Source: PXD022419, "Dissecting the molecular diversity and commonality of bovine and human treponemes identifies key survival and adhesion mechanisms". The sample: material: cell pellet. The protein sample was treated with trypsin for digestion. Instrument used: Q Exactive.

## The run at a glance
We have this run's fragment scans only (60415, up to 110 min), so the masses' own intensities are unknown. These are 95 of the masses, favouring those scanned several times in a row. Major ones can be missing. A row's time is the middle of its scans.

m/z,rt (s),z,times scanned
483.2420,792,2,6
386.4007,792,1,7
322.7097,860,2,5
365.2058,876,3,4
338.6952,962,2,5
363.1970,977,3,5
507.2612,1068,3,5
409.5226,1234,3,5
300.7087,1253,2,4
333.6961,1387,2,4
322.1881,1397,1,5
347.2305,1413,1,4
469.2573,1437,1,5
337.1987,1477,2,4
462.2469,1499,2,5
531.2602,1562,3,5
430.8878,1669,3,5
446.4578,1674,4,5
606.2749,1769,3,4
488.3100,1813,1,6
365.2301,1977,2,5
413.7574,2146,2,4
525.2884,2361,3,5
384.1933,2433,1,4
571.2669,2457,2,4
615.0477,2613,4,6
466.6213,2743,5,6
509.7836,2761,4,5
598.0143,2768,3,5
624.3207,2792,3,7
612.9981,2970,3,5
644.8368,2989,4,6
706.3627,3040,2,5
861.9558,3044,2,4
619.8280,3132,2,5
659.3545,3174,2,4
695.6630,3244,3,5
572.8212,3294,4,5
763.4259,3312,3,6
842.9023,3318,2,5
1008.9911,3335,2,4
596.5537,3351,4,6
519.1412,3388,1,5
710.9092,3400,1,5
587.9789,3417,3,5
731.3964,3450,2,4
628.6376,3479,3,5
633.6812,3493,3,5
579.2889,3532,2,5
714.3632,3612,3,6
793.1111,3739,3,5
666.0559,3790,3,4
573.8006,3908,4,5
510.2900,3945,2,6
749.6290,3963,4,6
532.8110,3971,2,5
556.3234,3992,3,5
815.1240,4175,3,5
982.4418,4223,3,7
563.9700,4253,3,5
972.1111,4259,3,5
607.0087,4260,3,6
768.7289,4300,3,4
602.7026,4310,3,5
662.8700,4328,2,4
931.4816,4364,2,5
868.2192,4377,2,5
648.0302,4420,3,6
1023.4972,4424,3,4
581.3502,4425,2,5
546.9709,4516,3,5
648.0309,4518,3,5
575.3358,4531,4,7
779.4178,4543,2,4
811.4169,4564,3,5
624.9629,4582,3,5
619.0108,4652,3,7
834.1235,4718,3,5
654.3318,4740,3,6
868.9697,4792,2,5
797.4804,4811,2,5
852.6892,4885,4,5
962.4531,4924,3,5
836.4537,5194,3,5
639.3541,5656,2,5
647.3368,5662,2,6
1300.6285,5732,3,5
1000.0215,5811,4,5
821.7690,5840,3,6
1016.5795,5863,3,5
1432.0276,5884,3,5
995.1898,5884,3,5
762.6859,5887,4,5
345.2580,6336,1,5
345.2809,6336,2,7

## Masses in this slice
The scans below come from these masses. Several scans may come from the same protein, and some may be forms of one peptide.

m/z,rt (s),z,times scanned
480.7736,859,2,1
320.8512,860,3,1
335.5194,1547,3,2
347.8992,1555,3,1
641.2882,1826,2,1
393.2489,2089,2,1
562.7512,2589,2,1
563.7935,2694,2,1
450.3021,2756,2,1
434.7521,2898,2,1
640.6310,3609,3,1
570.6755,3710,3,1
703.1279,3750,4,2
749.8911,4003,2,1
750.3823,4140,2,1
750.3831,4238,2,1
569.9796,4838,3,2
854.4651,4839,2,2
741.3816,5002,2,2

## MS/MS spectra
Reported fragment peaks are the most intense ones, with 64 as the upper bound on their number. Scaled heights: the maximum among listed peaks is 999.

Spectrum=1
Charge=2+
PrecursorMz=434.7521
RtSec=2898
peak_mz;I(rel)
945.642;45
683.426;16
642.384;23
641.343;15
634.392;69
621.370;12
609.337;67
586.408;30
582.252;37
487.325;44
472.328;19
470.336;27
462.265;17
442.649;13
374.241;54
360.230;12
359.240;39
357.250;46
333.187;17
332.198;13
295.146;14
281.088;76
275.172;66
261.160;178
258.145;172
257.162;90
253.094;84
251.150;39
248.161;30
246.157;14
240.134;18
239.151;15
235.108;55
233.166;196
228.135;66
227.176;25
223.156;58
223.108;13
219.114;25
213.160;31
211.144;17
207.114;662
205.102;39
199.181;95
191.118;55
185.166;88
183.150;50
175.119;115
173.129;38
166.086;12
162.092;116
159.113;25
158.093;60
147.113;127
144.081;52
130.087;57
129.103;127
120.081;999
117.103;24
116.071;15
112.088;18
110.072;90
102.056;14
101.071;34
Match: SFFLVQK - very strong, 98%
Ion assignments: 101.071 imm(Q); 120.081 imm(F); 129.103 y_1-H2O; 130.087 y_1-NH3; 147.113 y_1; 185.166 internal LV-CO; 207.114 a_2; 213.160 internal LV; 228.135 internal VQ; 233.166 internal FL-CO; 235.108 b_2; 257.162 y_2-H2O; 258.145 y_2-NH3; 261.160 internal FL; 275.172 y_2; 295.146 internal FF; 360.230 internal FLV; 374.241 y_3; 487.325 y_4; 634.392 y_5

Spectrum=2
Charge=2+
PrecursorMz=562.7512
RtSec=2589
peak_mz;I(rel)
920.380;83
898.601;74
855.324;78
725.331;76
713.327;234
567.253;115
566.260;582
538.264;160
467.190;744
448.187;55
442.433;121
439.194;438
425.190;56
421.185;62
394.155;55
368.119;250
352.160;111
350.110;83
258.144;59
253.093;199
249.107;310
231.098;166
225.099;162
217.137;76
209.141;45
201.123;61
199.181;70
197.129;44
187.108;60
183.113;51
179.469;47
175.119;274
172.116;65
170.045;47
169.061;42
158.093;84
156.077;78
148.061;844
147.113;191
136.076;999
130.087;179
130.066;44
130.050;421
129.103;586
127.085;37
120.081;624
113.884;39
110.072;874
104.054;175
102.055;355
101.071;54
Match: VDDHVFYTE - very strong, 98%
Ion assignments: 102.055 imm(E); 110.072 imm(H); 120.081 imm(F); 130.050 y_1-H2O; 136.076 imm(Y); 148.061 y_1; 187.108 a_2; 225.099 internal DH-CO; 231.098 y_2-H2O; 249.107 y_2; 253.093 internal DH; 352.160 internal DHV; 368.119 internal DDH; 439.194 a_4; 467.190 b_4; 538.264 a_5; 566.260 b_5; 713.327 b_6

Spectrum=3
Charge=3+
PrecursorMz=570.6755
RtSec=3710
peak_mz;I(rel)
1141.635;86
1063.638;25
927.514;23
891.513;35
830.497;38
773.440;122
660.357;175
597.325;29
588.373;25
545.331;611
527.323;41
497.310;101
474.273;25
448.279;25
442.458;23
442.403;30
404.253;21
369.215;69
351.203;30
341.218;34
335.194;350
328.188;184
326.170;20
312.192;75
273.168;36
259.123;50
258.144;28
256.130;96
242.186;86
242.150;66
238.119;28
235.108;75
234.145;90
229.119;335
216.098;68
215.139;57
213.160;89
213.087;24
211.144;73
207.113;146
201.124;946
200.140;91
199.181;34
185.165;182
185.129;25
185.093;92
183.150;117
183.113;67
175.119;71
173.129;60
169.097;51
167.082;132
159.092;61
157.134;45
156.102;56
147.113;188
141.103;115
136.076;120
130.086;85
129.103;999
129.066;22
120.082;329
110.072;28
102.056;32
Match: DLVLKPASLIDPITSK - very strong, 99%
Ion assignments: 129.103 y_1-H2O; 130.086 y_1-NH3; 141.103 internal PA-CO; 147.113 y_1; 169.097 internal PA; 183.150 internal PI-CO; 185.093 internal DP-CO; 185.165 internal LV-CO; 201.124 a_2; 211.144 internal PI; 213.087 internal DP; 213.160 internal LV; 215.139 internal IT; 229.119 b_2; 234.145 y_2; 238.119 internal PAS-H2O; 242.186 internal LK; 256.130 internal PAS; 273.168 y_5++; 312.192 internal PIT; 326.170 internal IDP; 328.188 b_3; 335.194 y_3; 369.215 internal PASL; 448.279 y_4; 527.323 y_5-H2O; 545.331 y_5; 597.325 internal PASLID; 660.357 y_6; 773.440 y_7

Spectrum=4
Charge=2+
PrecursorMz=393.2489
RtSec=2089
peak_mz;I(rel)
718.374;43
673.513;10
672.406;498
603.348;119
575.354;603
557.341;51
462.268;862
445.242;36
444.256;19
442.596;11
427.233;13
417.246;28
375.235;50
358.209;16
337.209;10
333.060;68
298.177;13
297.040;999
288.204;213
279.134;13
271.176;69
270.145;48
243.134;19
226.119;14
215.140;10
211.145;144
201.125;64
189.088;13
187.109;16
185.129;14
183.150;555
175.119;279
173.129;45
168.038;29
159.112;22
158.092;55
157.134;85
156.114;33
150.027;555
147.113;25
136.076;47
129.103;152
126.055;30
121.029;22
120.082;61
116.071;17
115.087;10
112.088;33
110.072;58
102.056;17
Match: LPISSIR - very strong, 99%
Ion assignments: 112.088 imm(R-NH3); 158.092 y_1-NH3; 173.129 internal IS-CO; 175.119 y_1; 183.150 a_2; 201.125 internal IS; 211.145 b_2; 271.176 y_2-NH3; 288.204 y_2; 298.177 internal PIS; 358.209 y_3-NH3; 375.235 y_3; 444.256 y_4-H2O; 445.242 y_4-NH3; 462.268 y_4; 557.341 y_5-H2O; 575.354 y_5; 672.406 y_6

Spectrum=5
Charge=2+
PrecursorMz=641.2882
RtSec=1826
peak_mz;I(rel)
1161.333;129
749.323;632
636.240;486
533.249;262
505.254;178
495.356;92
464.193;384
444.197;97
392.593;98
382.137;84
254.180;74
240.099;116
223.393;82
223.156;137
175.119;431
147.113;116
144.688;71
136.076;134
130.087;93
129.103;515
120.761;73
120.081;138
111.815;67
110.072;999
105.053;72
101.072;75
Match: (-17.03)-QQGVHIGDC(+57.02)ER - very strong, 99%
Ion assignments: 101.072 imm(Q); 110.072 imm(H); 175.119 y_1; 240.099 b_2; 464.193 y_3; 505.254 a_5; 533.249 b_5; 636.240 y_5; 749.323 y_6

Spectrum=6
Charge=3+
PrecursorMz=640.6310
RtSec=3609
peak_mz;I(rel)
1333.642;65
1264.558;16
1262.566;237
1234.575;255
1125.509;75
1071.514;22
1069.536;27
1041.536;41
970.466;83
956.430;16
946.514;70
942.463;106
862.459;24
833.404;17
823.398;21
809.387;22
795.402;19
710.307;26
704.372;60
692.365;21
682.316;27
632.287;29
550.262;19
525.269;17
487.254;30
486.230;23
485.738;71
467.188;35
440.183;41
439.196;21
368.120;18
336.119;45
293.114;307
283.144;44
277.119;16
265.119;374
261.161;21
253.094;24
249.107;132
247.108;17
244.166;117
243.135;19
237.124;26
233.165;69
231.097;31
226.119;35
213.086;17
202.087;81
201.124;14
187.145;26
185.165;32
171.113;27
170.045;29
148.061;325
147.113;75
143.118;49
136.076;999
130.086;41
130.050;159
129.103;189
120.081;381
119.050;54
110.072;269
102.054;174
Against scan 2, the neutral mass is about 795.38 Da heavier. Shared peaks include scan 2's y_1 and y_2. Shifted by that mass: scan 2's b_4 to 1262.566 (b_10 here).
Match: YEFLDKVDDHVFYTE - strong, 90%
Ion assignments: 102.054 imm(E); 110.072 imm(H); 120.081 imm(F); 130.050 y_1-H2O; 136.076 imm(Y); 148.061 y_1; 231.097 y_2-H2O; 233.165 internal FL-CO; 249.107 y_2; 253.094 internal DH; 261.161 internal FL; 265.119 a_2; 277.119 internal EF; 293.114 b_2; 368.120 internal DDH; 440.183 b_3; 467.188 internal VDDH; 1125.509 b_9; 1234.575 y_10-H2O; 1262.566 b_10

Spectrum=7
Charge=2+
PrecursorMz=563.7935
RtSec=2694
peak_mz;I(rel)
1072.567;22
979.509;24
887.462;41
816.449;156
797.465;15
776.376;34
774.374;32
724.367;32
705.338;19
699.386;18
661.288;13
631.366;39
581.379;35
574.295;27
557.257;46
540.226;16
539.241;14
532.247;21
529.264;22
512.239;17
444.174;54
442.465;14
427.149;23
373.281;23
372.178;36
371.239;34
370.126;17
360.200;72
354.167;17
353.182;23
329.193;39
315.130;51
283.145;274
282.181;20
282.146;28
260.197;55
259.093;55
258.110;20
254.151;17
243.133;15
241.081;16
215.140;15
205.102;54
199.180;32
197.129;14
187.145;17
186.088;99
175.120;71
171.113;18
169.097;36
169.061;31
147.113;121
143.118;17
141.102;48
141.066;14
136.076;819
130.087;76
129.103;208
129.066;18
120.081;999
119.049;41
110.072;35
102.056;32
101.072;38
Match: FYGQEELIK - very strong, 99%
Ion assignments: 101.072 imm(Q); 102.056 imm(E); 120.081 imm(F); 129.103 y_1-H2O; 130.087 y_1-NH3; 136.076 imm(Y); 147.113 y_1; 186.088 internal GQ; 215.140 internal EL-CO; 241.081 internal EE-H2O; 243.133 internal EL; 258.110 internal QE; 259.093 internal EE; 260.197 y_2; 283.145 a_2; 315.130 internal GQE; 354.167 internal EEL-H2O; 372.178 internal EEL; 373.281 y_3; 444.174 internal GQEE; 631.366 y_5; 816.449 y_7; 979.509 y_8

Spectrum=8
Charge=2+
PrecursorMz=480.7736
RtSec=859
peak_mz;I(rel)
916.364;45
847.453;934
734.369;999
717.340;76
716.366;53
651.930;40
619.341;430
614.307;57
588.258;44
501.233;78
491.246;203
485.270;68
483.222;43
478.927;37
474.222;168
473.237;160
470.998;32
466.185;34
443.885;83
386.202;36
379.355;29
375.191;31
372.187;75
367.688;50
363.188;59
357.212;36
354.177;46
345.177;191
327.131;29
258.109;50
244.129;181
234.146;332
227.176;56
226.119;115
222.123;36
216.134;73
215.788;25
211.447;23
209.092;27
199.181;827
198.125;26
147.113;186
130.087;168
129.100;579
Match: ILDKQESK - very strong, 99%
Ion assignments: 130.087 y_1-NH3; 147.113 y_1; 199.181 a_2; 216.134 y_2-H2O; 227.176 b_2; 234.146 y_2; 244.129 internal DK; 258.109 internal QE; 345.177 y_3-H2O; 357.212 internal LDK; 363.188 y_3; 367.688 y_6++; 372.187 internal DKQ; 386.202 internal KQE; 473.237 y_4-H2O; 474.222 y_4-NH3; 485.270 internal LDKQ; 491.246 y_4; 501.233 internal DKQE; 619.341 y_5; 717.340 y_6-NH3; 734.369 y_6; 847.453 y_7

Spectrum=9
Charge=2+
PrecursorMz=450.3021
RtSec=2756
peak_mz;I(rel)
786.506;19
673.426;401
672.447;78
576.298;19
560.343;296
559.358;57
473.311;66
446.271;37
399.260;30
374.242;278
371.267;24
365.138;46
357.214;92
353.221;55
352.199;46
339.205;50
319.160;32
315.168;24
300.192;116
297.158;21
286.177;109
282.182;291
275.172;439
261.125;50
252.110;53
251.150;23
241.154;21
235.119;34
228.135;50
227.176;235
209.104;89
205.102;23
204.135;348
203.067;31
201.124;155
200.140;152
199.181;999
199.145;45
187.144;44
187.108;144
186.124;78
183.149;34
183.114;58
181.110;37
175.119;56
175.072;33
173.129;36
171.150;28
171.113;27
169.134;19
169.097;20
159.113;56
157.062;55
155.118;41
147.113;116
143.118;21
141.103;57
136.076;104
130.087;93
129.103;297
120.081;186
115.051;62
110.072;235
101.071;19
Match: LIISVVAGK - very strong, 99%
Ion assignments: 129.103 y_1-H2O; 130.087 y_1-NH3; 143.118 internal VA-CO; 147.113 y_1; 171.113 internal VA; 171.150 internal VV-CO; 173.129 internal IS-CO; 183.114 internal IS-H2O; 186.124 y_2-H2O; 187.108 y_2-NH3; 199.145 internal VV; 199.181 a_2; 201.124 internal IS; 204.135 y_2; 227.176 b_2; 228.135 internal VAG; 275.172 y_3; 282.182 internal ISV-H2O; 286.177 internal SVV; 300.192 internal ISV; 357.214 y_4-NH3; 374.242 y_4; 399.260 internal ISVV; 473.311 y_5; 560.343 y_6; 673.426 y_7; 786.506 y_8

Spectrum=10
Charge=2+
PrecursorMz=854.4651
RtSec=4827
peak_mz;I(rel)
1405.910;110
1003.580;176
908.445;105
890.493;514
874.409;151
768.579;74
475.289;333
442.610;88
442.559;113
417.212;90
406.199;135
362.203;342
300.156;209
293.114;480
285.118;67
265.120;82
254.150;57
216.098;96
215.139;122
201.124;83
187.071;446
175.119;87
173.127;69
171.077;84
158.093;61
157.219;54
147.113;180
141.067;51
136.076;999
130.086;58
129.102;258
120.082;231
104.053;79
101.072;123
Match: EGIYEIISQSILGSAK - strong, 90%
Ion assignments: 101.072 imm(Q); 129.102 y_1-H2O; 130.086 y_1-NH3; 136.076 imm(Y); 147.113 y_1; 187.071 b_2; 201.124 y_2-NH3; 216.098 internal SQ; 265.120 internal YE-CO; 293.114 internal YE; 300.156 b_3; 362.203 y_4; 406.199 internal IYE; 475.289 y_5; 890.493 y_9; 1003.580 y_10

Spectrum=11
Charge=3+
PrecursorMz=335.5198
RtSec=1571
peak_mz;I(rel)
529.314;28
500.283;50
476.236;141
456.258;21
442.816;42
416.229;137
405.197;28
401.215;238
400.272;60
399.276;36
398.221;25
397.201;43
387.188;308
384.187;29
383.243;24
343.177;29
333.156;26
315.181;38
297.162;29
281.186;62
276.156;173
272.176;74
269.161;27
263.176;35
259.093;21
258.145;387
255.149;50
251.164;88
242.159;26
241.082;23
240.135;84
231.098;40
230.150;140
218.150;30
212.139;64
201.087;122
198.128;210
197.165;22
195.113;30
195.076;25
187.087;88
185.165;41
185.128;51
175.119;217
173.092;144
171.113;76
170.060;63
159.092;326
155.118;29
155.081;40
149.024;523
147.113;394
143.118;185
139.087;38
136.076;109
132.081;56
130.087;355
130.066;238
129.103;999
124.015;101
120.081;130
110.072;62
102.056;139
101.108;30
Match: TKWLAEEK - very strong, 99%
Ion assignments: 101.108 imm(K); 102.056 imm(E); 129.103 y_1-H2O; 130.087 y_1-NH3; 147.113 y_1; 159.092 imm(W); 212.139 b_2-H2O; 230.150 b_2; 258.145 y_2-H2O; 276.156 y_2; 387.188 y_3-H2O; 398.221 b_3-H2O; 405.197 y_3; 416.229 b_3; 476.236 y_4; 529.314 b_4

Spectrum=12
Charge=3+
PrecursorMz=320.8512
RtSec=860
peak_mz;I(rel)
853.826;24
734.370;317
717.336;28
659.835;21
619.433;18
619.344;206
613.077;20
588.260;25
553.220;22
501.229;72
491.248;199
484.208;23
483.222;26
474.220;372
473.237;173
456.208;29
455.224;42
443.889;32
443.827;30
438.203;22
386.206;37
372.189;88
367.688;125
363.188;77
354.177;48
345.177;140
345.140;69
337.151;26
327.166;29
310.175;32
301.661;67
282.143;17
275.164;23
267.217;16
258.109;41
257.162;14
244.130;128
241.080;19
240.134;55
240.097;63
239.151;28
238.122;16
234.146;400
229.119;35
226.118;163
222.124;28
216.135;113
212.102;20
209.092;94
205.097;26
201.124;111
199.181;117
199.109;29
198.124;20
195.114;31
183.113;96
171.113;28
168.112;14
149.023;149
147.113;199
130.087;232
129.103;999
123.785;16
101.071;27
The same neutral mass as scan 8, in a different charge state and at about the same time. Recurring here: scan 8's y_1, y_2, y_3, y_4, y_5, y_6 and y_6++.
Match: ILDKQESK - very strong, 99%
Ion assignments: 101.071 imm(Q); 129.103 y_1-H2O; 130.087 y_1-NH3; 147.113 y_1; 199.181 a_2; 201.124 internal LD-CO; 216.135 y_2-H2O; 229.119 internal LD; 234.146 y_2; 240.097 internal QE-H2O; 244.130 internal DK; 257.162 internal KQ; 258.109 internal QE; 301.661 y_5-NH3++; 310.175 y_5++; 345.140 internal QES; 345.177 y_3-H2O; 363.188 y_3; 367.688 y_6++; 372.189 internal DKQ; 386.206 internal KQE; 473.237 y_4-H2O; 474.220 y_4-NH3; 491.248 y_4; 501.229 internal DKQE; 619.344 y_5; 734.370 y_6

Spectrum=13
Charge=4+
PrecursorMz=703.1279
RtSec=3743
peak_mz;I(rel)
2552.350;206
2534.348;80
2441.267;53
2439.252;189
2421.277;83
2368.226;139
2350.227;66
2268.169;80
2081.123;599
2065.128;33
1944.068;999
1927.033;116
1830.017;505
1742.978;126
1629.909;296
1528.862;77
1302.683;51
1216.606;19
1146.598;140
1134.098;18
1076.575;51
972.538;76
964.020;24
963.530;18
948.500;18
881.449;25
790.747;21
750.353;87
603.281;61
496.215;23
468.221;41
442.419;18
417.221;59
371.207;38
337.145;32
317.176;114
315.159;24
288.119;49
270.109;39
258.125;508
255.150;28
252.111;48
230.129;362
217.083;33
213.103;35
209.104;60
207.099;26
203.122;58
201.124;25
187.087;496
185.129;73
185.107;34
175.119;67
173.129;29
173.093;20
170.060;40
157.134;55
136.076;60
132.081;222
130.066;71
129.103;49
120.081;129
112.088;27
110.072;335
Match: AWLATDAHNSLTIIRPTVVFGEQNR - very strong, 98%
Ion assignments: 110.072 imm(H); 112.088 imm(R-NH3); 120.081 imm(F); 157.134 internal LA-CO; 173.093 internal AT; 173.129 internal SL-CO; 175.119 y_1; 185.129 internal LA; 201.124 internal SL; 209.104 internal AH; 217.083 internal TD; 230.129 a_2; 252.111 internal HN; 258.125 b_2; 270.109 internal ATD-H2O; 288.119 internal ATD; 371.207 b_3; 417.221 y_3; 603.281 y_5; 750.353 y_6; 948.500 y_8; 963.530 y_17-H2O++; 964.020 y_17-NH3++; 972.538 y_17++; 1076.575 y_19++; 1134.098 y_20++; 1146.598 y_10; 1302.683 y_11; 1528.862 y_13; 1629.909 y_14; 1742.978 y_15; 1830.017 y_16; 1927.033 y_17-NH3; 1944.068 y_17; 2081.123 y_18; 2350.227 y_21-H2O; 2368.226 y_21; 2421.277 y_22-H2O; 2439.252 y_22; 2534.348 y_23-H2O; 2552.350 y_23

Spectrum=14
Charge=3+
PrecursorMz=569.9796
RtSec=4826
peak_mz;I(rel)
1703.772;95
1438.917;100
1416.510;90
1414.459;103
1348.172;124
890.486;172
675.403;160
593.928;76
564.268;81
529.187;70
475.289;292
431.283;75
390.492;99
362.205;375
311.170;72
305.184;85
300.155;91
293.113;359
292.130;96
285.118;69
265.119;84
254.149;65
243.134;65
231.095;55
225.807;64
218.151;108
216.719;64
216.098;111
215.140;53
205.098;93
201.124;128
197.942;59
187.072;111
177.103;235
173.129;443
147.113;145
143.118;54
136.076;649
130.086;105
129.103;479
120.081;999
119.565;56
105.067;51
The same neutral mass as scan 10, at another charge and at about the same time. The peaks in common include scan 10's b_2, b_3, y_1, y_4, y_5 and y_9.
Match: EGIYEIISQSILGSAK - very strong, 99%
Ion assignments: 129.103 y_1-H2O; 130.086 y_1-NH3; 136.076 imm(Y); 147.113 y_1; 187.072 b_2; 201.124 y_2-NH3; 216.098 internal GSA; 218.151 y_2; 300.155 b_3; 305.184 y_3; 362.205 y_4; 475.289 y_5; 675.403 y_7; 890.486 y_9

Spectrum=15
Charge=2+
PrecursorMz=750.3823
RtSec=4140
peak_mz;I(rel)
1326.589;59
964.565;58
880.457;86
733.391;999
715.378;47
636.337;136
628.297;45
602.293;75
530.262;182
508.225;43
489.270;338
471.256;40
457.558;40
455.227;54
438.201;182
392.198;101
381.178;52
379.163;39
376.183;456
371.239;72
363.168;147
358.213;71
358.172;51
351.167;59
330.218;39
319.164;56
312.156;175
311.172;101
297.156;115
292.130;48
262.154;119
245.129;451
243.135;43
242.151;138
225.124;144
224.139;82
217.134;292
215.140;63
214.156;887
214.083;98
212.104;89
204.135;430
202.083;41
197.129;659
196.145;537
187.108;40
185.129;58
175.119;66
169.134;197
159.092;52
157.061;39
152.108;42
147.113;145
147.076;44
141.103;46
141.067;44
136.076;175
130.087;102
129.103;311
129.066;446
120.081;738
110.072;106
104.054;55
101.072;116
Match: QISSGFFPFIGN(+0.98)GK - very strong, 99%
Ion assignments: 101.072 a_1; 120.081 imm(F); 129.103 y_1-H2O; 130.087 y_1-NH3; 147.113 y_1; 187.108 y_2-NH3; 204.135 y_2; 214.156 a_2; 217.134 internal FP-CO; 224.139 b_2-H2O; 225.124 b_2-NH3; 242.151 b_2; 245.129 internal FP; 292.130 internal SGF; 311.172 b_3-H2O; 312.156 b_3-NH3; 319.164 y_3; 358.172 y_4-H2O; 358.213 internal PFI; 376.183 y_4; 379.163 internal SSGF; 392.198 internal FFP; 455.227 b_5-H2O; 489.270 y_5; 530.262 internal PFIGN(+0.98); 602.293 b_6-H2O; 636.337 y_6; 733.391 y_7; 880.457 y_8

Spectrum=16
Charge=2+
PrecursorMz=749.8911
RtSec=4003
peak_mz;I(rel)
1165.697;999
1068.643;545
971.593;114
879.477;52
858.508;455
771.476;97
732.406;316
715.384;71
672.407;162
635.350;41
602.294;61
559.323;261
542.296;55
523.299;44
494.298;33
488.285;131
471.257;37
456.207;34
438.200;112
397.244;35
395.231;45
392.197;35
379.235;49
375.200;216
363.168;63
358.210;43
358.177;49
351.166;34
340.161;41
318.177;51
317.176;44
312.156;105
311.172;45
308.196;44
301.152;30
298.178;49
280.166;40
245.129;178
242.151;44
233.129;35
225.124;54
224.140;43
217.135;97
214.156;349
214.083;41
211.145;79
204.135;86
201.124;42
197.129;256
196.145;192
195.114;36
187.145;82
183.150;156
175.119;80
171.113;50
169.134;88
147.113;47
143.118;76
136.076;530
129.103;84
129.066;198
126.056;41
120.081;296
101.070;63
Against scan 15, this peptide measures about 0.98 Da lighter. Recurring here: scan 15's b_2, y_1 and y_2. Shifted by that mass: that scan's y_3 to 318.177, y_4 to 375.200, y_5 to 488.285, y_6 to 635.350, y_7 to 732.406.
Match: QISSGFFPFIGNGK - very strong, 99%
Ion assignments: 101.070 a_1; 120.081 imm(F); 129.103 y_1-H2O; 147.113 y_1; 204.135 y_2; 214.156 a_2; 224.140 b_2-H2O; 225.124 b_2-NH3; 242.151 b_2; 301.152 y_3-NH3; 311.172 b_3-H2O; 312.156 b_3-NH3; 318.177 y_3; 358.177 y_4-NH3; 375.200 y_4; 392.197 internal FFP; 456.207 b_5-NH3; 471.257 y_5-NH3; 488.285 y_5; 602.294 b_6-H2O; 635.350 y_6; 715.384 y_7-NH3; 732.406 y_7; 879.477 y_8
Likely co-fragmented peptide: GIYPPISVLPSLSR (2+), giving 171.113 b_2; 175.119 y_1; 559.323 y_5; 672.407 y_6; 771.476 y_7; 858.508 y_8; 971.593 y_9; 1068.643 y_10; 1165.697 y_11

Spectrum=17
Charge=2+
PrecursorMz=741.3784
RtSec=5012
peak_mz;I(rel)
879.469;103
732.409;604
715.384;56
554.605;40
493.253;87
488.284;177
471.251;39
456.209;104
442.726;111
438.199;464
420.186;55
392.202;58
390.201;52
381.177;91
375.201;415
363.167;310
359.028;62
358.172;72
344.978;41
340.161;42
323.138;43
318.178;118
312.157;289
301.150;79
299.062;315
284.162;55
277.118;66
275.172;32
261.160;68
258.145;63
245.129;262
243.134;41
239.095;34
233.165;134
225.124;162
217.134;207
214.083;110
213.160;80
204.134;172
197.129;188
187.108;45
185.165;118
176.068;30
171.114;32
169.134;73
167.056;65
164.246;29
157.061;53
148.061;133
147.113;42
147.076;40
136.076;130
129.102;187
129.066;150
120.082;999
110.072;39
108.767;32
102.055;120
Against scan 16, the neutral mass is about 17.03 Da lighter. Recurring here: that scan's y_1, y_2, y_3, y_4, y_5, y_7 and y_8. Shifted by that mass: scan 16's b_2 to 225.124.
Match: (-17.03)-QISSGFFPFIGNGK - very strong, 99%
Ion assignments: 120.082 imm(F); 129.102 y_1-H2O; 147.113 y_1; 171.114 internal IG; 187.108 y_2-NH3; 197.129 a_2; 204.134 y_2; 217.134 internal FP-CO; 225.124 b_2; 233.165 internal FI-CO; 245.129 internal FP; 261.160 internal FI; 284.162 a_3; 301.150 y_3-NH3; 312.157 b_3; 318.178 y_3; 358.172 y_4-NH3; 375.201 y_4; 381.177 b_4-H2O; 438.199 b_5-H2O; 456.209 b_5; 471.251 y_5-NH3; 488.284 y_5; 715.384 y_7-NH3; 732.409 y_7; 879.469 y_8

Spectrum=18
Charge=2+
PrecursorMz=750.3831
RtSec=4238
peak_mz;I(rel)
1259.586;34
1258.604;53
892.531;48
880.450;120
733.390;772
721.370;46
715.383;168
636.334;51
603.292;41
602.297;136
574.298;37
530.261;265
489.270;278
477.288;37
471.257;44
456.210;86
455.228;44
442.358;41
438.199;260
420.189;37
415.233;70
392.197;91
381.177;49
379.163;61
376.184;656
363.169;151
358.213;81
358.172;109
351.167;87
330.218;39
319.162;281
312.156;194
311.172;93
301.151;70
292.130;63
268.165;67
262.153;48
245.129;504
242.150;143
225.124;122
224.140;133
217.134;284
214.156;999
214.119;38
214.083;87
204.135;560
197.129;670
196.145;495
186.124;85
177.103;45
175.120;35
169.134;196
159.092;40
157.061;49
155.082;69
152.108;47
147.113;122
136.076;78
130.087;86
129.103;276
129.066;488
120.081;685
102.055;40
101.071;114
Same precursor as scan 15, but 2 min later. Recurring here: scan 15's y_1, y_2, y_3, y_4, y_5, y_6, y_7 and y_8.
Match: QISSGFFPFIGN(+0.98)GK - very strong, 99%
Ion assignments: 101.071 a_1; 120.081 imm(F); 129.103 y_1-H2O; 130.087 y_1-NH3; 147.113 y_1; 186.124 y_2-H2O; 204.135 y_2; 214.156 a_2; 217.134 internal FP-CO; 224.140 b_2-H2O; 225.124 b_2-NH3; 242.150 b_2; 245.129 internal FP; 292.130 internal SGF; 301.151 y_3-H2O; 311.172 b_3-H2O; 312.156 b_3-NH3; 319.162 y_3; 358.172 y_4-H2O; 358.213 internal PFI; 376.184 y_4; 379.163 internal SSGF; 392.197 internal FFP; 415.233 internal PFIG; 455.228 b_5-H2O; 456.210 b_5-NH3; 489.270 y_5; 530.261 internal PFIGN(+0.98); 602.297 b_6-H2O; 636.334 y_6; 733.390 y_7; 880.450 y_8; 1258.604 y_12

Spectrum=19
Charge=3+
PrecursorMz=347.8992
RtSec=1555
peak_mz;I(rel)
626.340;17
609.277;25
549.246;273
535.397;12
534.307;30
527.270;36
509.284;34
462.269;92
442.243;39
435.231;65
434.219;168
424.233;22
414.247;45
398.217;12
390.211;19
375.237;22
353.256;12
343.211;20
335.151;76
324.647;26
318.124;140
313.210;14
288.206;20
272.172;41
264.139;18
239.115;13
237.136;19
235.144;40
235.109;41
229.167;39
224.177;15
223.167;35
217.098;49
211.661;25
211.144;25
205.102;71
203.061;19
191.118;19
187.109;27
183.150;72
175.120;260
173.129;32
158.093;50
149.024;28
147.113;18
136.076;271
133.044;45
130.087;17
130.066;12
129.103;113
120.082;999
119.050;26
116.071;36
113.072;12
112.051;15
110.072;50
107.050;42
Compared with scan 4, the neutral mass is about 256.19 Da heavier. The peaks in common include that scan's y_1, y_2, y_3 and y_4.
Match: KKLPISSIR - strong, 90%
Ion assignments: 129.103 b_2++; 158.093 y_1-NH3; 175.120 y_1; 288.206 y_2; 353.256 b_3-NH3; 375.237 y_3; 462.269 y_4

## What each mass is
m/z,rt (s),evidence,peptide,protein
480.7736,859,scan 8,ILDKQESK,gne
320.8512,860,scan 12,ILDKQESK,gne
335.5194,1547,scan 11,TKWLAEEK,gne
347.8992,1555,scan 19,KKLPISSIR,gne
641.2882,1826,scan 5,(-17.03)-QQGVHIGDC(+57.02)ER,proC
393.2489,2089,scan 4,LPISSIR,gne
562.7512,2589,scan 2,VDDHVFYTE,gne
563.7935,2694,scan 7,FYGQEELIK,MOP flippase family protein (A0A0B7GTW3)
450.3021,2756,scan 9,LIISVVAGK,proC
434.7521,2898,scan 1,SFFLVQK,MOP flippase family protein (A0A0B7GTW3)
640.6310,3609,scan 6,YEFLDKVDDHVFYTE,gne
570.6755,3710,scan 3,DLVLKPASLIDPITSK,MOP flippase family protein (A0A0B7GTW3)
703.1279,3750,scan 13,AWLATDAHNSLTIIRPTVVFGEQNR,gne
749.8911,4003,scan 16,QISSGFFPFIGNGK,gne
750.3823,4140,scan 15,QISSGFFPFIGN(+0.98)GK,gne
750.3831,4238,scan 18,QISSGFFPFIGN(+0.98)GK,gne
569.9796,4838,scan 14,EGIYEIISQSILGSAK,proC
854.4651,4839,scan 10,EGIYEIISQSILGSAK,proC
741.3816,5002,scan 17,(-17.03)-QISSGFFPFIGNGK,gne

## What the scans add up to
- Scans 1, 3 and 7: 3 peptides of MOP flippase family protein (TPHV1_10083, A0A0B7GTW3, Treponema phagedenis). These scans cover residues 106-114, 252-267 and 286-292 of its 481 residues.
- Scans 2, 4, 6, 8, 11, 12, 13, 15, 16, 17, 18 and 19: 8 peptides of NAD-dependent epimerase/dehydratase family protein (gne, A0A0B7GSC4, Treponema phagedenis). These scans cover residues 29-36, 135-142, 145-169, 178-191, 271-279 and 315-329 of its 329 residues.
- Scans 5, 9, 10 and 14: 3 peptides of Pyrroline-5-carboxylate reductase (proC, A0A0B7GYF4, Treponema phagedenis). These scans cover residues 46-56, 90-98 and 196-211 of its 314 residues.